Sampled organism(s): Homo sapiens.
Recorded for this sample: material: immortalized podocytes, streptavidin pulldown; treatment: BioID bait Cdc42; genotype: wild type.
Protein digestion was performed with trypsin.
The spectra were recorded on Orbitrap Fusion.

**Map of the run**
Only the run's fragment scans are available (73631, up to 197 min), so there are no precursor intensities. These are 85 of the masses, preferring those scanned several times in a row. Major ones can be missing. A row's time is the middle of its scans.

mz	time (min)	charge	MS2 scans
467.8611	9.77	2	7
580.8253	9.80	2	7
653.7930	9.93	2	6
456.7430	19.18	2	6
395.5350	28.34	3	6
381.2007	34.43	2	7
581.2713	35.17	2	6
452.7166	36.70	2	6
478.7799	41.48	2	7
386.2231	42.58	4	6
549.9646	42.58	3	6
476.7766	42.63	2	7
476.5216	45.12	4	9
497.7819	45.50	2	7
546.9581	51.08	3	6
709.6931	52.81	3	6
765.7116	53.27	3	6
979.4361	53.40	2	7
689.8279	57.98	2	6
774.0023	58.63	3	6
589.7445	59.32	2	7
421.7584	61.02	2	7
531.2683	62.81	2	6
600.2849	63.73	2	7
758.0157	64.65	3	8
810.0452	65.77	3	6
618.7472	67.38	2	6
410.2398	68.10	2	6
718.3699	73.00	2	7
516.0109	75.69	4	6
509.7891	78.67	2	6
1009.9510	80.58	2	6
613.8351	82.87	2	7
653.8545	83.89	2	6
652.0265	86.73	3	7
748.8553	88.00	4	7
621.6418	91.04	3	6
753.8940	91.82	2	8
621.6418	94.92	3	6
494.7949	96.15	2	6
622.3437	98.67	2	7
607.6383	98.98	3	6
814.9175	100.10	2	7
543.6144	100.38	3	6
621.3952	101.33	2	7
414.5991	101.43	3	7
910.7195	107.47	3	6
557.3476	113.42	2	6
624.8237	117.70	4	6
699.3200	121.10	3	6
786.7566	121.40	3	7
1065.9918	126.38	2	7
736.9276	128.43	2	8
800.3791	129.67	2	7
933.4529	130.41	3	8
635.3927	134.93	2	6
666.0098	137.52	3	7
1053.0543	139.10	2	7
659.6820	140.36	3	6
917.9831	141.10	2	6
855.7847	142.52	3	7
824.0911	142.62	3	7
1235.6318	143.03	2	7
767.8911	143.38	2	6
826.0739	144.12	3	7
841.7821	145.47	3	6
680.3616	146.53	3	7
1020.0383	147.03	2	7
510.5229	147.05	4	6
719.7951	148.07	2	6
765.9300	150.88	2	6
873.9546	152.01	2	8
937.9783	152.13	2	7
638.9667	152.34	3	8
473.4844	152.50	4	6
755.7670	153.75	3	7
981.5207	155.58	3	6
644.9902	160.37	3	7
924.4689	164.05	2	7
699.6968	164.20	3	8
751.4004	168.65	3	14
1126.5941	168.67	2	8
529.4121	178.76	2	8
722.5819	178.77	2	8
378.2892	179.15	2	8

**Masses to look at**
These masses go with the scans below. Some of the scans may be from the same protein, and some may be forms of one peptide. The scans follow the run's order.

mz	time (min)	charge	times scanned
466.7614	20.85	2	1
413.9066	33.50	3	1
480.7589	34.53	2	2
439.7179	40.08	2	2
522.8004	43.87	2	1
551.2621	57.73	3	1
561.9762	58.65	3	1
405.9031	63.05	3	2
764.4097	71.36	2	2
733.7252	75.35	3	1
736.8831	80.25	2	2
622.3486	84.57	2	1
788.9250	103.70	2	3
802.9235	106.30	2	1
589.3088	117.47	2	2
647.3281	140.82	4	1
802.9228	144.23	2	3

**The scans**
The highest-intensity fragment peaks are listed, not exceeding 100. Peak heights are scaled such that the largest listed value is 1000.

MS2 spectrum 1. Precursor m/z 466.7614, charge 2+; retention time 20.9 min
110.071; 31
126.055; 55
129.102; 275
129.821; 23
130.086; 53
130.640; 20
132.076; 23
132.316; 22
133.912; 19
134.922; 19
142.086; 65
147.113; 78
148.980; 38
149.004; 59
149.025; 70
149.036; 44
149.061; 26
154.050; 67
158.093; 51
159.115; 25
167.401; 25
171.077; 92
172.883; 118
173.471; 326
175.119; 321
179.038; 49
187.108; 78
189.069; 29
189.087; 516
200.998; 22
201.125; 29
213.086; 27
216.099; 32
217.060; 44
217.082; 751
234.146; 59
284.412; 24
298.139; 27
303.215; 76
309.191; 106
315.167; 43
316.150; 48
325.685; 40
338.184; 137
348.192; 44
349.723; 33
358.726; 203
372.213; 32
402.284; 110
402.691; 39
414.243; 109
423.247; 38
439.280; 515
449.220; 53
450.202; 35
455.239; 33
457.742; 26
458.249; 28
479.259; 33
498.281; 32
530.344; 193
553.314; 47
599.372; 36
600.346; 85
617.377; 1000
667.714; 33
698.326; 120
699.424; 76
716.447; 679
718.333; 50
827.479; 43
Peptide candidates:
1. SEVSQVKR (0.99)
From: Ankycorbin (RAI14, Q9P0K7)
Marked peaks: 158.093 [y1-NH3+], 159.115 [int(VS-CO)], 175.119 [y1+], 187.108 [int(VS)], 189.087 [a2+], 216.099 [int(SQ)], 217.082 [b2+], 298.139 [b3-H2O+], 303.215 [y2+], 309.191 [y5++], 315.167 [int(VSQ)], 316.150 [b3+], 349.723 [y6-H2O++], 358.726 [y6++], 402.284 [y3+], 414.243 [y7-H2O++], 423.247 [y7++], 458.249 [precursor-NH3++], 530.344 [y4+], 600.346 [y5-NH3+], 617.377 [y5+], 699.424 [y6-NH3+], 716.447 [y6+], 827.479 [y7-H2O+]

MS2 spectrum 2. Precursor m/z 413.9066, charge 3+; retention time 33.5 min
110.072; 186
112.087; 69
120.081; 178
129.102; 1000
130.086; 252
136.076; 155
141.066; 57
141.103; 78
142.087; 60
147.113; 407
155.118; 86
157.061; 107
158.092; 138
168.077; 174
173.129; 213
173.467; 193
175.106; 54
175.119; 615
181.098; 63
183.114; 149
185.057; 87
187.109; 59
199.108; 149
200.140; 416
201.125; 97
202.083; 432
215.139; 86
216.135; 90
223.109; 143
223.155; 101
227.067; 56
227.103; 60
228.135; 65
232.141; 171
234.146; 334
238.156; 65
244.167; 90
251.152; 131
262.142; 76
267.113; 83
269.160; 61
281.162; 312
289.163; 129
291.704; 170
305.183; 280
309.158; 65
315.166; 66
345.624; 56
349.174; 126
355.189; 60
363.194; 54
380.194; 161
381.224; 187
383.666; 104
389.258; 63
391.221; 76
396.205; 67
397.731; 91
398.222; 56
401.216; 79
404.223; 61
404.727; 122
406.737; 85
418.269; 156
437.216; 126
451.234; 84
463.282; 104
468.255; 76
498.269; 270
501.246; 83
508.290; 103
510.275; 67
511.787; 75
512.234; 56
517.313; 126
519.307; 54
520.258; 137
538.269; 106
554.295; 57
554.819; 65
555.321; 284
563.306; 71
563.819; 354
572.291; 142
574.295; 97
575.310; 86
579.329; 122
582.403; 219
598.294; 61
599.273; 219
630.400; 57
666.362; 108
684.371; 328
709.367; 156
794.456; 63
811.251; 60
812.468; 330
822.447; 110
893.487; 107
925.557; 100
Peptide candidates:
1. ISNLKEHLASK (0.99)
From: Ankycorbin (RAI14, Q9P0K7)
Marked peaks: 110.072 [imm. H], 129.102 [y1-H2O+], 130.086 [y1-NH3+], 147.113 [y1+], 173.129 [a2+], 183.114 [b2-H2O+], 201.125 [b2+], 216.135 [y2-H2O+], 234.146 [y2+], 269.160 [y5-H2O++], 305.183 [y3+], 315.166 [b3+], 380.194 [int(EHL)], 397.731 [y7-H2O++], 398.222 [y7-NH3++], 406.737 [y7++], 418.269 [y4+], 451.234 [int(EHLA)], 463.282 [y8++], 508.290 [int(LKEH)], 511.787 [y9-NH3++], 554.819 [y10-H2O++], 555.321 [y5+], 563.819 [y10++], 666.362 [y6-H2O+], 684.371 [y6+], 794.456 [y7-H2O+], 812.468 [y7+], 822.447 [b7+], 925.557 [y8+]

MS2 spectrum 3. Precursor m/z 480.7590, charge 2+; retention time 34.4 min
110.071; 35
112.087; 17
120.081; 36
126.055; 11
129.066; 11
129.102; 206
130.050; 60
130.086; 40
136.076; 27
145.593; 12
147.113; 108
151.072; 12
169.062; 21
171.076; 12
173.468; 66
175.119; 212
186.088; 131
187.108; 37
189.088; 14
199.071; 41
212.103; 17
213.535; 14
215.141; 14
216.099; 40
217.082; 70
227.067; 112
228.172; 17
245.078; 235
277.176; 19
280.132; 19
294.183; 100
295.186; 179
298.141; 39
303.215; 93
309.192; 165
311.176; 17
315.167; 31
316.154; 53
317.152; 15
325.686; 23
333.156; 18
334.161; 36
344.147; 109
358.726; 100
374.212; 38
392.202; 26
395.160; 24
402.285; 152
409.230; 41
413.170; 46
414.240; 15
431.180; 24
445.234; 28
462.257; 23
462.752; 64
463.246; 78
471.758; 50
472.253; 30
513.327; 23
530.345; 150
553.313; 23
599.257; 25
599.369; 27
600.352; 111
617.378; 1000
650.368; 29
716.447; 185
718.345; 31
Against scan 1, the neutral mass is about 28.00 Da heavier. Recurring here: scan 1's y1+, y2+, y3+, y4+, y5+, y5++, y6+ and y6++. Shifted by that mass: that scan's b2+ to 245.078, b3+ to 344.147.
Peptide candidates:
1. [Formyl]-SEVSQVKR (0.85)
2. S[Formyl]EVSQVKR (0.05)
These differ only in where the modification sits.
From: Ankycorbin (RAI14, Q9P0K7)
Marked peaks (best match): 112.087 [imm. R-NH3], 175.119 [y1+], 187.108 [int(VS)], 216.099 [int(SQ)], 217.082 [a2+], 227.067 [b2-H2O+], 228.172 [int(VK)], 245.078 [b2+], 303.215 [y2+], 309.192 [y5++], 315.167 [int(VSQ)], 316.154 [a3+], 344.147 [b3+], 358.726 [y6++], 402.285 [y3+], 413.170 [b4-H2O+], 414.240 [y7-H2O++], 431.180 [b4+], 471.758 [precursor-H2O++], 472.253 [precursor-NH3++], 530.345 [y4+], 599.369 [y5-H2O+], 600.352 [y5-NH3+], 617.378 [y5+], 716.447 [y6+]

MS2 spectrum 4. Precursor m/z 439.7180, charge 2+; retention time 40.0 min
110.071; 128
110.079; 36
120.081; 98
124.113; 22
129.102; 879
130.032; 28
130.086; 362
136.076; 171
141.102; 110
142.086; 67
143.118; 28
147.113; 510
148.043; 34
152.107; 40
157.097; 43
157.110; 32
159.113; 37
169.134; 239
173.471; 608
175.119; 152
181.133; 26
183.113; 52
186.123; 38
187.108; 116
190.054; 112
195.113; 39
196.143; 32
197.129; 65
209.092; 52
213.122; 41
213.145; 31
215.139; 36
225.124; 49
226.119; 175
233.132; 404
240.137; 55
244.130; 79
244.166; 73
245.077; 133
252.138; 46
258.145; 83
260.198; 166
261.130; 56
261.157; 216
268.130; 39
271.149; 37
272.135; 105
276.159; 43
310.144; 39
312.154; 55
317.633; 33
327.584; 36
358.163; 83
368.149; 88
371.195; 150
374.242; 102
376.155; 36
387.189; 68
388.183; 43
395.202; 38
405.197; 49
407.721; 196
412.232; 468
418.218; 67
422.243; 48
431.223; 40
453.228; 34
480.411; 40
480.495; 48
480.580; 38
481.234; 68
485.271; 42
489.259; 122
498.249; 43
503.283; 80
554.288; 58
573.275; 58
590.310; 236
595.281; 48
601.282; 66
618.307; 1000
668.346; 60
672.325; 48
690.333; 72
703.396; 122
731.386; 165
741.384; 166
Peptide candidates:
1. M[Oxidation]IDELNK (0.99)
From: Ankycorbin (RAI14, Q9P0K7) (or a close relative)
Marked peaks: 129.102 [y1-H2O+], 130.086 [y1-NH3+], 147.113 [y1+], 197.129 [b2-CH4SO+], 233.132 [a2+], 244.130 [y2-NH3+], 261.130 [b2+], 261.157 [y2+], 312.154 [b3-CH4SO+], 358.163 [int(IDE)], 374.242 [y3+], 376.155 [b3+], 407.721 [precursor-CH4SO++], 485.271 [y4-H2O+], 503.283 [y4+], 554.288 [b5-CH4SO+], 601.282 [y5-NH3+], 618.307 [y5+], 731.386 [y6+]

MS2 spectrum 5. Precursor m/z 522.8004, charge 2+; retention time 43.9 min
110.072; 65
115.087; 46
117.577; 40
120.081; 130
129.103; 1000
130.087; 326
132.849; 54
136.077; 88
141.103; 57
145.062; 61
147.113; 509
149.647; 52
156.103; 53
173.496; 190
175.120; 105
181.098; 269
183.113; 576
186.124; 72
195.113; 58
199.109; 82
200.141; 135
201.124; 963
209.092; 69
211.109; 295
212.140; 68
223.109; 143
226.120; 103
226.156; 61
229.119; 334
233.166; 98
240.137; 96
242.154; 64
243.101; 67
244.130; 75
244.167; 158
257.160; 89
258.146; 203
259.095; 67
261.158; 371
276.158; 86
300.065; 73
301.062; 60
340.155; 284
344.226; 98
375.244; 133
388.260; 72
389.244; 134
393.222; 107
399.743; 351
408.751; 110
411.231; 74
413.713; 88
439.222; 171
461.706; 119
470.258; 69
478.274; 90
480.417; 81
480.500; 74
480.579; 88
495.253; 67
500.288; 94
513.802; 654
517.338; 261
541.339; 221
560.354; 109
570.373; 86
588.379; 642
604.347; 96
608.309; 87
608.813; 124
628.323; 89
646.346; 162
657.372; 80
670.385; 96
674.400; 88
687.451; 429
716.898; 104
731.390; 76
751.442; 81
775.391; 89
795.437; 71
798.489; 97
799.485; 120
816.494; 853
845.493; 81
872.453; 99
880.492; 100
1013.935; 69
Peptide candidates:
1. EVEVAKLEK (0.99)
From: Ankycorbin (RAI14, Q9P0K7)
Marked peaks: 129.103 [y1-H2O+], 130.087 [y1-NH3+], 147.113 [y1+], 200.141 [int(AK)], 201.124 [a2+], 211.109 [b2-H2O+], 229.119 [b2+], 258.146 [y2-H2O+], 276.158 [y2+], 340.155 [b3-H2O+], 344.226 [y6++], 389.244 [y3+], 399.743 [y7-H2O++], 408.751 [y7++], 439.222 [b4-H2O+], 513.802 [precursor-H2O++], 517.338 [y4+], 570.373 [y5-H2O+], 588.379 [y5+], 687.451 [y6+], 751.442 [b7-H2O+], 798.489 [y7-H2O+], 816.494 [y7+], 880.492 [b8-H2O+]
Likely co-fragmented peptide: GKGSLGSQGAKDEPEEELQK, charge 4, m/z 522.51; its peaks: 186.124 [b2+], 388.260 [y3+], 500.288 [b6+], 646.346 [y5+], 775.391 [y6+]

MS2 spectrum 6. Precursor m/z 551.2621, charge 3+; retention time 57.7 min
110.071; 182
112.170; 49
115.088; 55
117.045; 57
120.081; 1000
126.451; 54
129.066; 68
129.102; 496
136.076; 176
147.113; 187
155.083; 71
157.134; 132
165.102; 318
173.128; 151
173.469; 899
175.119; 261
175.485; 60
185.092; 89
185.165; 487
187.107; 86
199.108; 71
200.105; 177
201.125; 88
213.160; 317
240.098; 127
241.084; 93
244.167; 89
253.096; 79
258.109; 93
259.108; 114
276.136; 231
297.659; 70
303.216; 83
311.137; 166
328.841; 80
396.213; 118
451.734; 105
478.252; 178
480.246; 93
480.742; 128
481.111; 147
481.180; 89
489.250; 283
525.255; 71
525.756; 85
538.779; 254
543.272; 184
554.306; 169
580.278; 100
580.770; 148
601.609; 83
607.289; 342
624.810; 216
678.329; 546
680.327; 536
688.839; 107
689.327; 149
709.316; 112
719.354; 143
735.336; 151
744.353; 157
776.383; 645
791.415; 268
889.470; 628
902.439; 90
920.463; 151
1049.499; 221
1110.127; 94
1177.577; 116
Peptide candidates: none found

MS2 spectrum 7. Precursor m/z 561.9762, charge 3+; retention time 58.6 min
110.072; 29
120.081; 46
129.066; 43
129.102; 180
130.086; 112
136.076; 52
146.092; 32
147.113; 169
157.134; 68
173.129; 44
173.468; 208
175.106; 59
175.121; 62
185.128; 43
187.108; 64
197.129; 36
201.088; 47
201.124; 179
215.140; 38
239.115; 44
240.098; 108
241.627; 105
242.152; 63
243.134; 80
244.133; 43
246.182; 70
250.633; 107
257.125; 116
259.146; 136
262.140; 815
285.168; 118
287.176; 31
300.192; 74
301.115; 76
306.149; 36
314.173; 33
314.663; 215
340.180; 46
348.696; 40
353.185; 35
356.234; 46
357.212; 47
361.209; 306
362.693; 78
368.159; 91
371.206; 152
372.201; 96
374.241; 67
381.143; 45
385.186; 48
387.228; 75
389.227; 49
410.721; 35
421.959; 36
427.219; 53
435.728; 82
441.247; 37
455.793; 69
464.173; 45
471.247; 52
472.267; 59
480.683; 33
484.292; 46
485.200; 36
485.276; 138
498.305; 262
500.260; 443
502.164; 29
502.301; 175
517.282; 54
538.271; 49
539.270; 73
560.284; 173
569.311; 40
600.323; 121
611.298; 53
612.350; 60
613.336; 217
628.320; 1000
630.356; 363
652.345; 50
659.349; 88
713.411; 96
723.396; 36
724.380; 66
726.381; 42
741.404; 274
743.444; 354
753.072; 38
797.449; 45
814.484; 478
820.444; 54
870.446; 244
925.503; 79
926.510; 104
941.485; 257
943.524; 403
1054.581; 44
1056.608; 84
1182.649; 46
Peptide candidates:
1. RQSQQLEALQQQVK (0.99)
From: Ankycorbin (RAI14, Q9P0K7)
Marked peaks: 129.102 [y1-H2O+], 130.086 [y1-NH3+], 147.113 [y1+], 157.134 [int(AL-CO)], 185.128 [int(AL)], 201.088 [int(EA)], 215.140 [int(LE-CO)], 241.627 [b4-H2O++], 242.152 [int(QL)], 243.134 [int(LE)], 246.182 [y2+], 250.633 [b4++], 257.125 [int(QQ)], 285.168 [b2+], 306.149 [b5-NH3++], 314.173 [int(LEA)], 314.663 [b5++], 357.212 [y3-NH3+], 362.693 [b6-NH3++], 371.206 [b6++], 372.201 [b3+], 374.241 [y3+], 385.186 [int(QQQ)], 435.728 [b7++], 441.247 [int(ALQQ)], 471.247 [b8++], 472.267 [y8++], 484.292 [y4-H2O+], 485.276 [y4-NH3+], 500.260 [b4+], 502.301 [y4+], 600.323 [a5+], 611.298 [b5-NH3+], 613.336 [y5-NH3+], 628.320 [b5+], 630.356 [y5+], 713.411 [a6+], 723.396 [b6-H2O+], 724.380 [b6-NH3+], 741.404 [b6+], 743.444 [y6+], 797.449 [y7-NH3+], 814.484 [y7+], 870.446 [b7+], 941.485 [b8+], 943.524 [y8+], 1056.608 [y9+]

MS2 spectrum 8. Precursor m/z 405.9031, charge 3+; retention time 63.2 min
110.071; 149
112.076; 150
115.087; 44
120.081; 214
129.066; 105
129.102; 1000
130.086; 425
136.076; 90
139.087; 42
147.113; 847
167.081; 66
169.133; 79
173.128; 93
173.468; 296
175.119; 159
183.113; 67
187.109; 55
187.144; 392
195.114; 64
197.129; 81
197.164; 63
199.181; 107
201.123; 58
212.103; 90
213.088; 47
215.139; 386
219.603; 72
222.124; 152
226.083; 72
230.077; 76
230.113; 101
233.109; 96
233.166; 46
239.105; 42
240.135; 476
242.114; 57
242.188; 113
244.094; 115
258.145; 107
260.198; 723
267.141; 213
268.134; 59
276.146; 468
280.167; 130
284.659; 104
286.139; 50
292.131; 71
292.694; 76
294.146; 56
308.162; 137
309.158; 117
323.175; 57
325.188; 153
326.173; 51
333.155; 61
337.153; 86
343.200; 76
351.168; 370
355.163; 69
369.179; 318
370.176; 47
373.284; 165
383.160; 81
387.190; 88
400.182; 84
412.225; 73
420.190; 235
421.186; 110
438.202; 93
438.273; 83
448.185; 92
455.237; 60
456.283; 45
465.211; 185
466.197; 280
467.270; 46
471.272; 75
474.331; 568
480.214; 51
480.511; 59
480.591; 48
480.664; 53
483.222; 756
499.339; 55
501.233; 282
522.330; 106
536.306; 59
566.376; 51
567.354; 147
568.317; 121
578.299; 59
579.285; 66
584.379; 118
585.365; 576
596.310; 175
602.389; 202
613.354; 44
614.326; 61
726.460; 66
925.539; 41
Peptide candidates:
1. EKENIQTLLK (0.99)
From: Ankycorbin (RAI14, Q9P0K7)
Marked peaks: 129.102 [y1-H2O+], 130.086 [y1-NH3+], 147.113 [y1+], 187.144 [y3++], 197.129 [int(TL-H2O)], 212.103 [int(QT-H2O)], 215.139 [int(TL)], 226.083 [int(EN-H2O)], 230.113 [int(QT)], 240.135 [b2-H2O+], 242.114 [b4-H2O++], 242.188 [y2-H2O+], 244.094 [int(EN)], 258.145 [b2+], 260.198 [y2+], 292.694 [y5-H2O++], 325.188 [int(IQT-H2O)], 343.200 [int(IQT)], 369.179 [b3-H2O+], 373.284 [y3+], 387.190 [b3+], 456.283 [int(IQTL)], 471.272 [y8-NH3++], 474.331 [y4+], 483.222 [b4-H2O+], 501.233 [b4+], 584.379 [y5-H2O+], 585.365 [y5-NH3+], 596.310 [b5-H2O+], 602.389 [y5+], 614.326 [b5+]

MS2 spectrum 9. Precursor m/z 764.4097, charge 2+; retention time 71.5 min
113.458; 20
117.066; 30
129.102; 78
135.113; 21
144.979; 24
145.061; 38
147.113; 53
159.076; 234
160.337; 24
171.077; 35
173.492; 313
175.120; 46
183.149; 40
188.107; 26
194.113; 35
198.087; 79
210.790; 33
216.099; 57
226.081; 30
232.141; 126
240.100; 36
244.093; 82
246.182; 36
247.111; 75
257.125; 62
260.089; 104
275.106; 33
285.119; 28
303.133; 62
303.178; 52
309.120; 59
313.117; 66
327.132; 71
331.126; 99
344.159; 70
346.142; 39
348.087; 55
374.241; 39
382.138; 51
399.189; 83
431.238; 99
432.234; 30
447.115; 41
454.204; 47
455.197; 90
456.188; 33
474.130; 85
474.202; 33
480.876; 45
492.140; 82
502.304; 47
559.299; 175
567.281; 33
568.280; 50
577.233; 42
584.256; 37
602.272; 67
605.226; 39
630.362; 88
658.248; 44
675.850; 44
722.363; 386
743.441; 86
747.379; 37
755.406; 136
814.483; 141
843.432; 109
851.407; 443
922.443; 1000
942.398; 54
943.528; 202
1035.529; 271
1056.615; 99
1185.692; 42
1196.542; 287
Compared with scan 7, this peptide measures about 156.10 Da lighter. Recurring here: that scan's y2+, y3+, y4+, y5+, y6+, y7+, y8+ and y9+. Shifted by that mass: scan 7's b3+ to 216.099 (b2+ here), b4+ to 344.159 (b3+ here).
Peptide candidates:
1. QSQQLEALQQQVK (0.99)
From: Ankycorbin (RAI14, Q9P0K7)
Marked peaks: 129.102 [y1-H2O+], 147.113 [y1+], 188.107 [a2+], 198.087 [b2-H2O+], 216.099 [b2+], 246.182 [y2+], 327.132 [b3-NH3+], 344.159 [b3+], 374.241 [y3+], 454.204 [b4-H2O+], 455.197 [b4-NH3+], 502.304 [y4+], 568.280 [b5-NH3+], 630.362 [y5+], 743.441 [y6+], 755.406 [precursor-H2O++], 814.483 [y7+], 943.528 [y8+], 1056.615 [y9+]
Likely co-fragmented peptide: SGDAC[Carboxymethyl]IAEYQQAGR, charge 2, m/z 763.83; its peaks: 145.061 [b2+], 175.120 [y1+], 232.141 [y2+], 260.089 [b3+], 303.178 [y3+], 331.126 [b4+], 431.238 [y4+], 492.140 [b5+], 559.299 [y5+], 605.226 [b6+], 722.363 [y6+], 851.407 [y7+], 922.443 [y8+], 1035.529 [y9+], 1196.542 [y10+]

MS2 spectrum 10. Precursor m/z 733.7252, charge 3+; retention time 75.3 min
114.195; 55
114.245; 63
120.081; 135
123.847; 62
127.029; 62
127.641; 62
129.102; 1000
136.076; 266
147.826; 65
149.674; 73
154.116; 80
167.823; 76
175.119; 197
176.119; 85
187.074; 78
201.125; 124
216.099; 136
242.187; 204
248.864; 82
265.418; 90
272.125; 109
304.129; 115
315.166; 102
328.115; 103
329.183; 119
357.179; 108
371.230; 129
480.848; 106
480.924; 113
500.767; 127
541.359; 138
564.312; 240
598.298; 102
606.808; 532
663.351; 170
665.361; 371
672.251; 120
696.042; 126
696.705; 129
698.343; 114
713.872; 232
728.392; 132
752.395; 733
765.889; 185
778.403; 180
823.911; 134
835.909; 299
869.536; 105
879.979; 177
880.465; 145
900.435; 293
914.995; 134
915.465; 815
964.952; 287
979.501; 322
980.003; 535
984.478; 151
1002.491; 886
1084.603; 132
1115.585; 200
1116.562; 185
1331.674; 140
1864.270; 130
Peptide candidates:
1. LKEALNSLSQLSYSTSSSKR (0.99)
From: Ankycorbin (RAI14, Q9P0K7)
Marked peaks: 136.076 [imm. Y], 175.119 [y1+], 242.187 [b2+], 315.166 [int(LNS)], 329.183 [int(KEA)], 371.230 [b3+], 564.312 [y5+], 665.361 [y6+], 713.872 [y13-NH3++], 752.395 [y7+], 765.889 [y14++], 915.465 [y8+], 979.501 [y18++], 980.003 [y18++ isotope], 984.478 [y9-H2O+], 1002.491 [y9+], 1084.603 [b10+], 1115.585 [y10+]

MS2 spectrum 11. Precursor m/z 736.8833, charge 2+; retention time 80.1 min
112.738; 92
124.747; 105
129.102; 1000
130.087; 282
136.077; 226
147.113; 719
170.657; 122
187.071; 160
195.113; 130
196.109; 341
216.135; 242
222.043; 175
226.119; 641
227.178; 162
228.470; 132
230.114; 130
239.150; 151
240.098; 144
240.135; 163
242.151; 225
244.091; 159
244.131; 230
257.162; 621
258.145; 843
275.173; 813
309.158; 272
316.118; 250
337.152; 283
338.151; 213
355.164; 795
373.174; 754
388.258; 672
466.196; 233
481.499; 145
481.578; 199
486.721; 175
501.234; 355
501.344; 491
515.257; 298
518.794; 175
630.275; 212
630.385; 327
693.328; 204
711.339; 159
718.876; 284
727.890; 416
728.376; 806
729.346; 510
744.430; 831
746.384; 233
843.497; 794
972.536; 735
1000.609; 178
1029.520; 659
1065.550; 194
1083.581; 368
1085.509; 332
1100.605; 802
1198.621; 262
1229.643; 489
Peptide candidates:
1. [Formyl]-SKEQEVNELLQK (0.90)
From: Ankycorbin (RAI14, Q9P0K7)
Marked peaks: 129.102 [y1-H2O+], 130.087 [y1-NH3+], 147.113 [y1+], 216.135 [a2+], 226.119 [b2-H2O+], 227.178 [int(LL)], 242.151 [int(LQ)], 244.131 [b2+], 257.162 [y2-H2O+], 258.145 [y2-NH3+], 275.173 [y2+], 355.164 [b3-H2O+], 373.174 [b3+], 388.258 [y3+], 486.721 [b8++], 501.234 [b4+], 501.344 [y4+], 630.275 [b5+], 630.385 [y5+], 711.339 [b6-H2O+], 727.890 [precursor-H2O++], 728.376 [precursor-NH3++], 729.346 [b6+], 744.430 [y6+], 843.497 [y7+], 972.536 [y8+], 1083.581 [y9-NH3+], 1085.509 [b9+], 1100.605 [y9+], 1229.643 [y10+]

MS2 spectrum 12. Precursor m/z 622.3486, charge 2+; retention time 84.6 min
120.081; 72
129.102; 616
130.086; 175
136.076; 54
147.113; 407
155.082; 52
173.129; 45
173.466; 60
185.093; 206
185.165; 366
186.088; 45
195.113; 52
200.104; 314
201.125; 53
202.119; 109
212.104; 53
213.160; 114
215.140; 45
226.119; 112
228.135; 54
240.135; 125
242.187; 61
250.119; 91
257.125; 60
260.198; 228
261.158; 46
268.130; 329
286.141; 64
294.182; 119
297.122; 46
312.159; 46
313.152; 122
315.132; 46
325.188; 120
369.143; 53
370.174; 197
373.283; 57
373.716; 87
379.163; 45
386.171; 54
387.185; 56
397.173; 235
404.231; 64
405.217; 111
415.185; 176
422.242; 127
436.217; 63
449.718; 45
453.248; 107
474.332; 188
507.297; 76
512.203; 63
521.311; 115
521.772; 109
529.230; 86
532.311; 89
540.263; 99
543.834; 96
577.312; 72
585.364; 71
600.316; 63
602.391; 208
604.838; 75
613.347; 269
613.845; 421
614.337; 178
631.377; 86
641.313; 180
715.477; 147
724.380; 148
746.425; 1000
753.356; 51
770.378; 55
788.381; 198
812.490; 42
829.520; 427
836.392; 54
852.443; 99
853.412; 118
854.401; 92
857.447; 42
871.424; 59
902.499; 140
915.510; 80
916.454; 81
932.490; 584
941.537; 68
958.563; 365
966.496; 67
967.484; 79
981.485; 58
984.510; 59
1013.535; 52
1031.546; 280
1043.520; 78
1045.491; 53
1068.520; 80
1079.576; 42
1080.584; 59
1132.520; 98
Relative to scan 8, the neutral mass is about 28.00 Da heavier. The peaks in common include that scan's y1+, y2+, y3+, y4+ and y5+. Shifted by that mass: that scan's b2+ to 286.141, b3+ to 415.185, b4+ to 529.230.
Peptide candidates:
1. [Formyl]-EKENIQTLLK (0.85)
2. something else (0.15)
From: Ankycorbin (RAI14, Q9P0K7)
Marked peaks: 129.102 [y1-H2O+], 130.086 [y1-NH3+], 147.113 [y1+], 242.187 [y2-H2O+], 260.198 [y2+], 268.130 [b2-H2O+], 286.141 [b2+], 373.283 [y3+], 397.173 [b3-H2O+], 415.185 [b3+], 436.217 [b7++], 474.332 [y4+], 512.203 [b4-NH3+], 529.230 [b4+], 543.834 [y9++], 585.364 [y5-NH3+], 602.391 [y5+], 613.347 [precursor-H2O++], 613.845 [precursor-NH3++], 715.477 [y6+], 770.378 [b6+], 812.490 [y7-NH3+], 829.520 [y7+], 853.412 [b7-H2O+], 854.401 [b7-NH3+], 871.424 [b7+], 941.537 [y8-NH3+], 958.563 [y8+], 966.496 [b8-H2O+], 967.484 [b8-NH3+], 984.510 [b8+], 1079.576 [b9-H2O+]

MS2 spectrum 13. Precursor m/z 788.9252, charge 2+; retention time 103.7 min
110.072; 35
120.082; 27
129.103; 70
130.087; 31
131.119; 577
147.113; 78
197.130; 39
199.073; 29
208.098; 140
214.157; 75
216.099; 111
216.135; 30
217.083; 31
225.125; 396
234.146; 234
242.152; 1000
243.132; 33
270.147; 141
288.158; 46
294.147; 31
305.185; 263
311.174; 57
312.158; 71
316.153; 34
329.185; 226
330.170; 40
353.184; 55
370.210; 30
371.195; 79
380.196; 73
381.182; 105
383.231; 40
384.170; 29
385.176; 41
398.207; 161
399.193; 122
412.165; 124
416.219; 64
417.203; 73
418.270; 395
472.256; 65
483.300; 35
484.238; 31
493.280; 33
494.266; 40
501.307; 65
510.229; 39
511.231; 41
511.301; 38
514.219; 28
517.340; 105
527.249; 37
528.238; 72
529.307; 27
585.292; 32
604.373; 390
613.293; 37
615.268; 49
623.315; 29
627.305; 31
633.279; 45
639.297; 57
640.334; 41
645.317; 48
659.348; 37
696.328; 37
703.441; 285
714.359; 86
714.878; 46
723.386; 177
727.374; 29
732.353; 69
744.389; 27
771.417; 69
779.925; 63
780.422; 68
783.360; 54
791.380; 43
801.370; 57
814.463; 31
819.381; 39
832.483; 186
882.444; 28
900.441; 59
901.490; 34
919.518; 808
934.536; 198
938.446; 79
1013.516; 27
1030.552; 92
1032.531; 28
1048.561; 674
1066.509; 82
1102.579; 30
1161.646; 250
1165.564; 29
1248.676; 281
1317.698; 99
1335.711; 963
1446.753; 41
Peptide candidates:
1. LQSSLESEVSVLASK (0.99)
From: Ankycorbin (RAI14, Q9P0K7)
Marked peaks: 129.103 [y1-H2O+], 130.087 [y1-NH3+], 147.113 [y1+], 199.073 [int(ES-H2O)], 214.157 [a2+], 216.099 [int(QS)], 216.135 [y2-H2O+], 217.083 [int(ES)], 225.125 [b2-NH3+], 234.146 [y2+], 242.152 [b2+], 288.158 [y3-NH3+], 305.185 [y3+], 311.174 [b3-H2O+], 312.158 [b3-NH3+], 316.153 [int(SEV)], 329.185 [b3+], 330.170 [int(SLE)], 398.207 [b4-H2O+], 399.193 [b4-NH3+], 416.219 [b4+], 417.203 [int(SSLE)], 418.270 [y4+], 501.307 [a5+], 517.340 [y5+], 529.307 [b5+], 604.373 [y6+], 640.334 [b6-H2O+], 659.348 [y13-H2O++], 703.441 [y7+], 723.386 [y14-H2O++], 727.374 [b7-H2O+], 779.925 [precursor-H2O++], 780.422 [precursor-NH3++], 832.483 [y8+], 919.518 [y9+], 1030.552 [y10-H2O+], 1048.561 [y10+], 1161.646 [y11+], 1248.676 [y12+], 1317.698 [y13-H2O+], 1335.711 [y13+], 1446.753 [y14-NH3+]

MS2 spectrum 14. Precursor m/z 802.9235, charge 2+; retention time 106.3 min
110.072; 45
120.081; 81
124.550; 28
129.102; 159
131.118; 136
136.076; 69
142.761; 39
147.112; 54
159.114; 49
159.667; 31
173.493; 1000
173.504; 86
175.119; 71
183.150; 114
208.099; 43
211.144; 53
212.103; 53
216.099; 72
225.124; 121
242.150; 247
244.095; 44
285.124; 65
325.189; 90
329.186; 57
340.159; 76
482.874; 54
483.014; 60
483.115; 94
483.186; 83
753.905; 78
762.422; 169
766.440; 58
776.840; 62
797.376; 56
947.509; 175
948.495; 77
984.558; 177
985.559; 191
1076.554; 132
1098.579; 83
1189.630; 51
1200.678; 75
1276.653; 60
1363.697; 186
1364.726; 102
Peptide candidates:
1. LQSSLESEVSVLAS[Formyl]K (0.15)
2. LQSSLESEVS[Formyl]VLASK (0.10)
3. LQSSLES[Formyl]EVSVLASK (0.10)
4. something else (0.65)
These differ only in where the modification sits.
From: Ankycorbin (RAI14, Q9P0K7), if the peptide is right
Marked peaks (best match): 129.102 [y1-H2O+], 147.112 [y1+], 225.124 [b2-NH3+], 242.150 [b2+], 329.186 [b3+], 947.509 [y9+], 1076.554 [y10+], 1189.630 [y11+], 1276.653 [y12+], 1363.697 [y13+]

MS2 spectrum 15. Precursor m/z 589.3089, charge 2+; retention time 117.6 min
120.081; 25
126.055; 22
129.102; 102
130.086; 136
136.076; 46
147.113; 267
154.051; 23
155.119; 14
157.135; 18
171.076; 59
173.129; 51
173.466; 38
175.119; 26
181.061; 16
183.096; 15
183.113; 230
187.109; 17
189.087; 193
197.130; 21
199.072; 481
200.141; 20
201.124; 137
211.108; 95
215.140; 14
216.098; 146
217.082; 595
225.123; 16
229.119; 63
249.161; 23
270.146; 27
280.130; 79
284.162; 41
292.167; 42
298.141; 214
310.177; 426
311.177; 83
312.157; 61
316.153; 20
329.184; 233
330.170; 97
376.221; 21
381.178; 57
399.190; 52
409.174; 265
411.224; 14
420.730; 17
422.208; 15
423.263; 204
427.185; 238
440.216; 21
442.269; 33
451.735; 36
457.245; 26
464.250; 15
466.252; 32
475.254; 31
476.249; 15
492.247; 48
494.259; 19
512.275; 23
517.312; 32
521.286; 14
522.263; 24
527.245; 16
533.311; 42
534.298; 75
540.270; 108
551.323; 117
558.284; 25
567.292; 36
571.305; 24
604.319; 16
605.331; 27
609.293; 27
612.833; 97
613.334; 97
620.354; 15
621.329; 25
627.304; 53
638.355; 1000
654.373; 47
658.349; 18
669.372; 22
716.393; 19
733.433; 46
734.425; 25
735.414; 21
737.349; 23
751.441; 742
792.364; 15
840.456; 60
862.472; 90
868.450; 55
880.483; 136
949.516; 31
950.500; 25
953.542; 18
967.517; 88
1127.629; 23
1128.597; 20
Peptide candidates:
1. [Gln->pyro-Glu]-QVSELSQLYK (0.99)
From: Ankycorbin (RAI14, Q9P0K7)
Marked peaks: 129.102 [y1-H2O+], 130.086 [y1-NH3+], 136.076 [imm. Y], 147.113 [y1+], 173.129 [int(LS-CO)], 183.113 [a2+], 187.109 [int(VS)], 189.087 [int(SE-CO)], 199.072 [int(SE-H2O)], 201.124 [int(LS)], 211.108 [b2+], 216.098 [int(SQ)], 217.082 [int(SE)], 270.146 [a3+], 280.130 [b3-H2O+], 292.167 [y2-H2O+], 298.141 [b3+], 310.177 [y2+], 312.157 [int(SEL-H2O)], 316.153 [int(VSE)], 329.184 [int(LSQ)], 330.170 [int(SEL)], 376.221 [y6++], 399.190 [a4+], 409.174 [b4-H2O+], 423.263 [y3+], 427.185 [b4+], 442.269 [int(LSQL)], 475.254 [y8-H2O++], 492.247 [int(SQLY)], 512.275 [a5+], 522.263 [b5-H2O+], 533.311 [y4-H2O+], 534.298 [y4-NH3+], 540.270 [b5+], 551.323 [y4+], 609.293 [b6-H2O+], 621.329 [y5-NH3+], 627.304 [b6+], 638.355 [y5+], 733.433 [y6-H2O+], 737.349 [b7-H2O+], 751.441 [y6+], 840.456 [a8+], 862.472 [y7-H2O+], 868.450 [b8+], 880.483 [y7+], 967.517 [y8+]

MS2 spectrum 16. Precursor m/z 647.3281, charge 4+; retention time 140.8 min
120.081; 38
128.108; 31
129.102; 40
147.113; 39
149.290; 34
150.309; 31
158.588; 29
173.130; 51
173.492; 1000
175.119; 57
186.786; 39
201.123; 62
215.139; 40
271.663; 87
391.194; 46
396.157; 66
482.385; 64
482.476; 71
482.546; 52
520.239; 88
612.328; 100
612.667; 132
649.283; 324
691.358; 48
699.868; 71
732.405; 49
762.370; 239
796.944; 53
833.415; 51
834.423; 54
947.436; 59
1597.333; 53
Peptide candidates:
1. VTEEEINVLKQDLQNALEESER (0.90)
From: Ankycorbin (RAI14, Q9P0K7)
Marked peaks: 173.130 [a2+], 175.119 [y1+], 201.123 [b2+], 391.194 [y3+], 520.239 [y4+], 649.283 [y5+], 691.358 [b12-NH3++], 699.868 [b12++], 762.370 [y6+], 833.415 [y7+], 834.423 [y7+ isotope], 947.436 [y8+]

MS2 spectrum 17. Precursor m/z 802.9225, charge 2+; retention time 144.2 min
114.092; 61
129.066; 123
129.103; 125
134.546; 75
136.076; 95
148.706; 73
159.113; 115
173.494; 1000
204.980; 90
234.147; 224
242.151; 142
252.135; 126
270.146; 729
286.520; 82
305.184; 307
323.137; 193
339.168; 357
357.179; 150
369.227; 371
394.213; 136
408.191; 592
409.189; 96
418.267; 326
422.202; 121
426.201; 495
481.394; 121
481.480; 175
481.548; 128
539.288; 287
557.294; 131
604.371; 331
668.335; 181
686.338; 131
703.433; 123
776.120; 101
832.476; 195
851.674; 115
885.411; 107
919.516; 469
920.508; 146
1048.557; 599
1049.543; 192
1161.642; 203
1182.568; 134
Relative to scan 13, the neutral mass is about 27.99 Da heavier. Recurring here: that scan's y3+, y4+, y6+, y7+, y8+, y9+, y10+ and y11+. Shifted by that mass: that scan's b2+ to 270.146, b3+ to 357.179, b5+ to 557.294.
Peptide candidates:
1. [Formyl]-LQSSLESEVSVLASK (0.90)
From: Ankycorbin (RAI14, Q9P0K7)
Marked peaks: 114.092 [a1+], 129.103 [y1-H2O+], 234.147 [y2+], 242.151 [a2+], 252.135 [b2-H2O+], 270.146 [b2+], 305.184 [y3+], 339.168 [b3-H2O+], 357.179 [b3+], 418.267 [y4+], 426.201 [b4-H2O+], 539.288 [b5-H2O+], 557.294 [b5+], 604.371 [y6+], 668.335 [b6-H2O+], 686.338 [b6+], 703.433 [y7+], 832.476 [y8+], 919.516 [y9+], 1048.557 [y10+], 1161.642 [y11+]

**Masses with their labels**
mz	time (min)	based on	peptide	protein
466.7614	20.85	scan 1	SEVSQVKR	RAI14
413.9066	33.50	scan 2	ISNLKEHLASK	RAI14
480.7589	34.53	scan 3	[Formyl]-SEVSQVKR (site uncertain)	RAI14
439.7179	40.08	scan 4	M[Oxidation]IDELNK	RAI14 (or a close relative)
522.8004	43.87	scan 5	EVEVAKLEK	RAI14
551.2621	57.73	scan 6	unassigned	-
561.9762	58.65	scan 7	RQSQQLEALQQQVK	RAI14
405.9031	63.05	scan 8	EKENIQTLLK	RAI14
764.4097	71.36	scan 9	QSQQLEALQQQVK	RAI14
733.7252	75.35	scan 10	LKEALNSLSQLSYSTSSSKR	RAI14
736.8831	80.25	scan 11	[Formyl]-SKEQEVNELLQK	RAI14
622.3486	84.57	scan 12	[Formyl]-EKENIQTLLK	RAI14
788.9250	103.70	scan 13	LQSSLESEVSVLASK	RAI14
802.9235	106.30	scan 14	LQSSLESEVSVLAS[Formyl]K (only a guess)	RAI14, if the peptide is right
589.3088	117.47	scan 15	[Gln->pyro-Glu]-QVSELSQLYK	RAI14
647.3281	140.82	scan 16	VTEEEINVLKQDLQNALEESER	RAI14
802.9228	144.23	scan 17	[Formyl]-LQSSLESEVSVLASK	RAI14

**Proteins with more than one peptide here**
- Scans 1, 2, 3, 4, 5, 7, 8, 9, 10, 11, 12, 13, 15, 16 and 17: 12 peptides of Ankycorbin (RAI14, Q9P0K7). These scans cover residues 527-548, 637-653, 751-770, 792-806, 826-855 and 894-926 of its 980 residues. 1 of the peptides could also come from a close relative. Scan 14 may belong here too.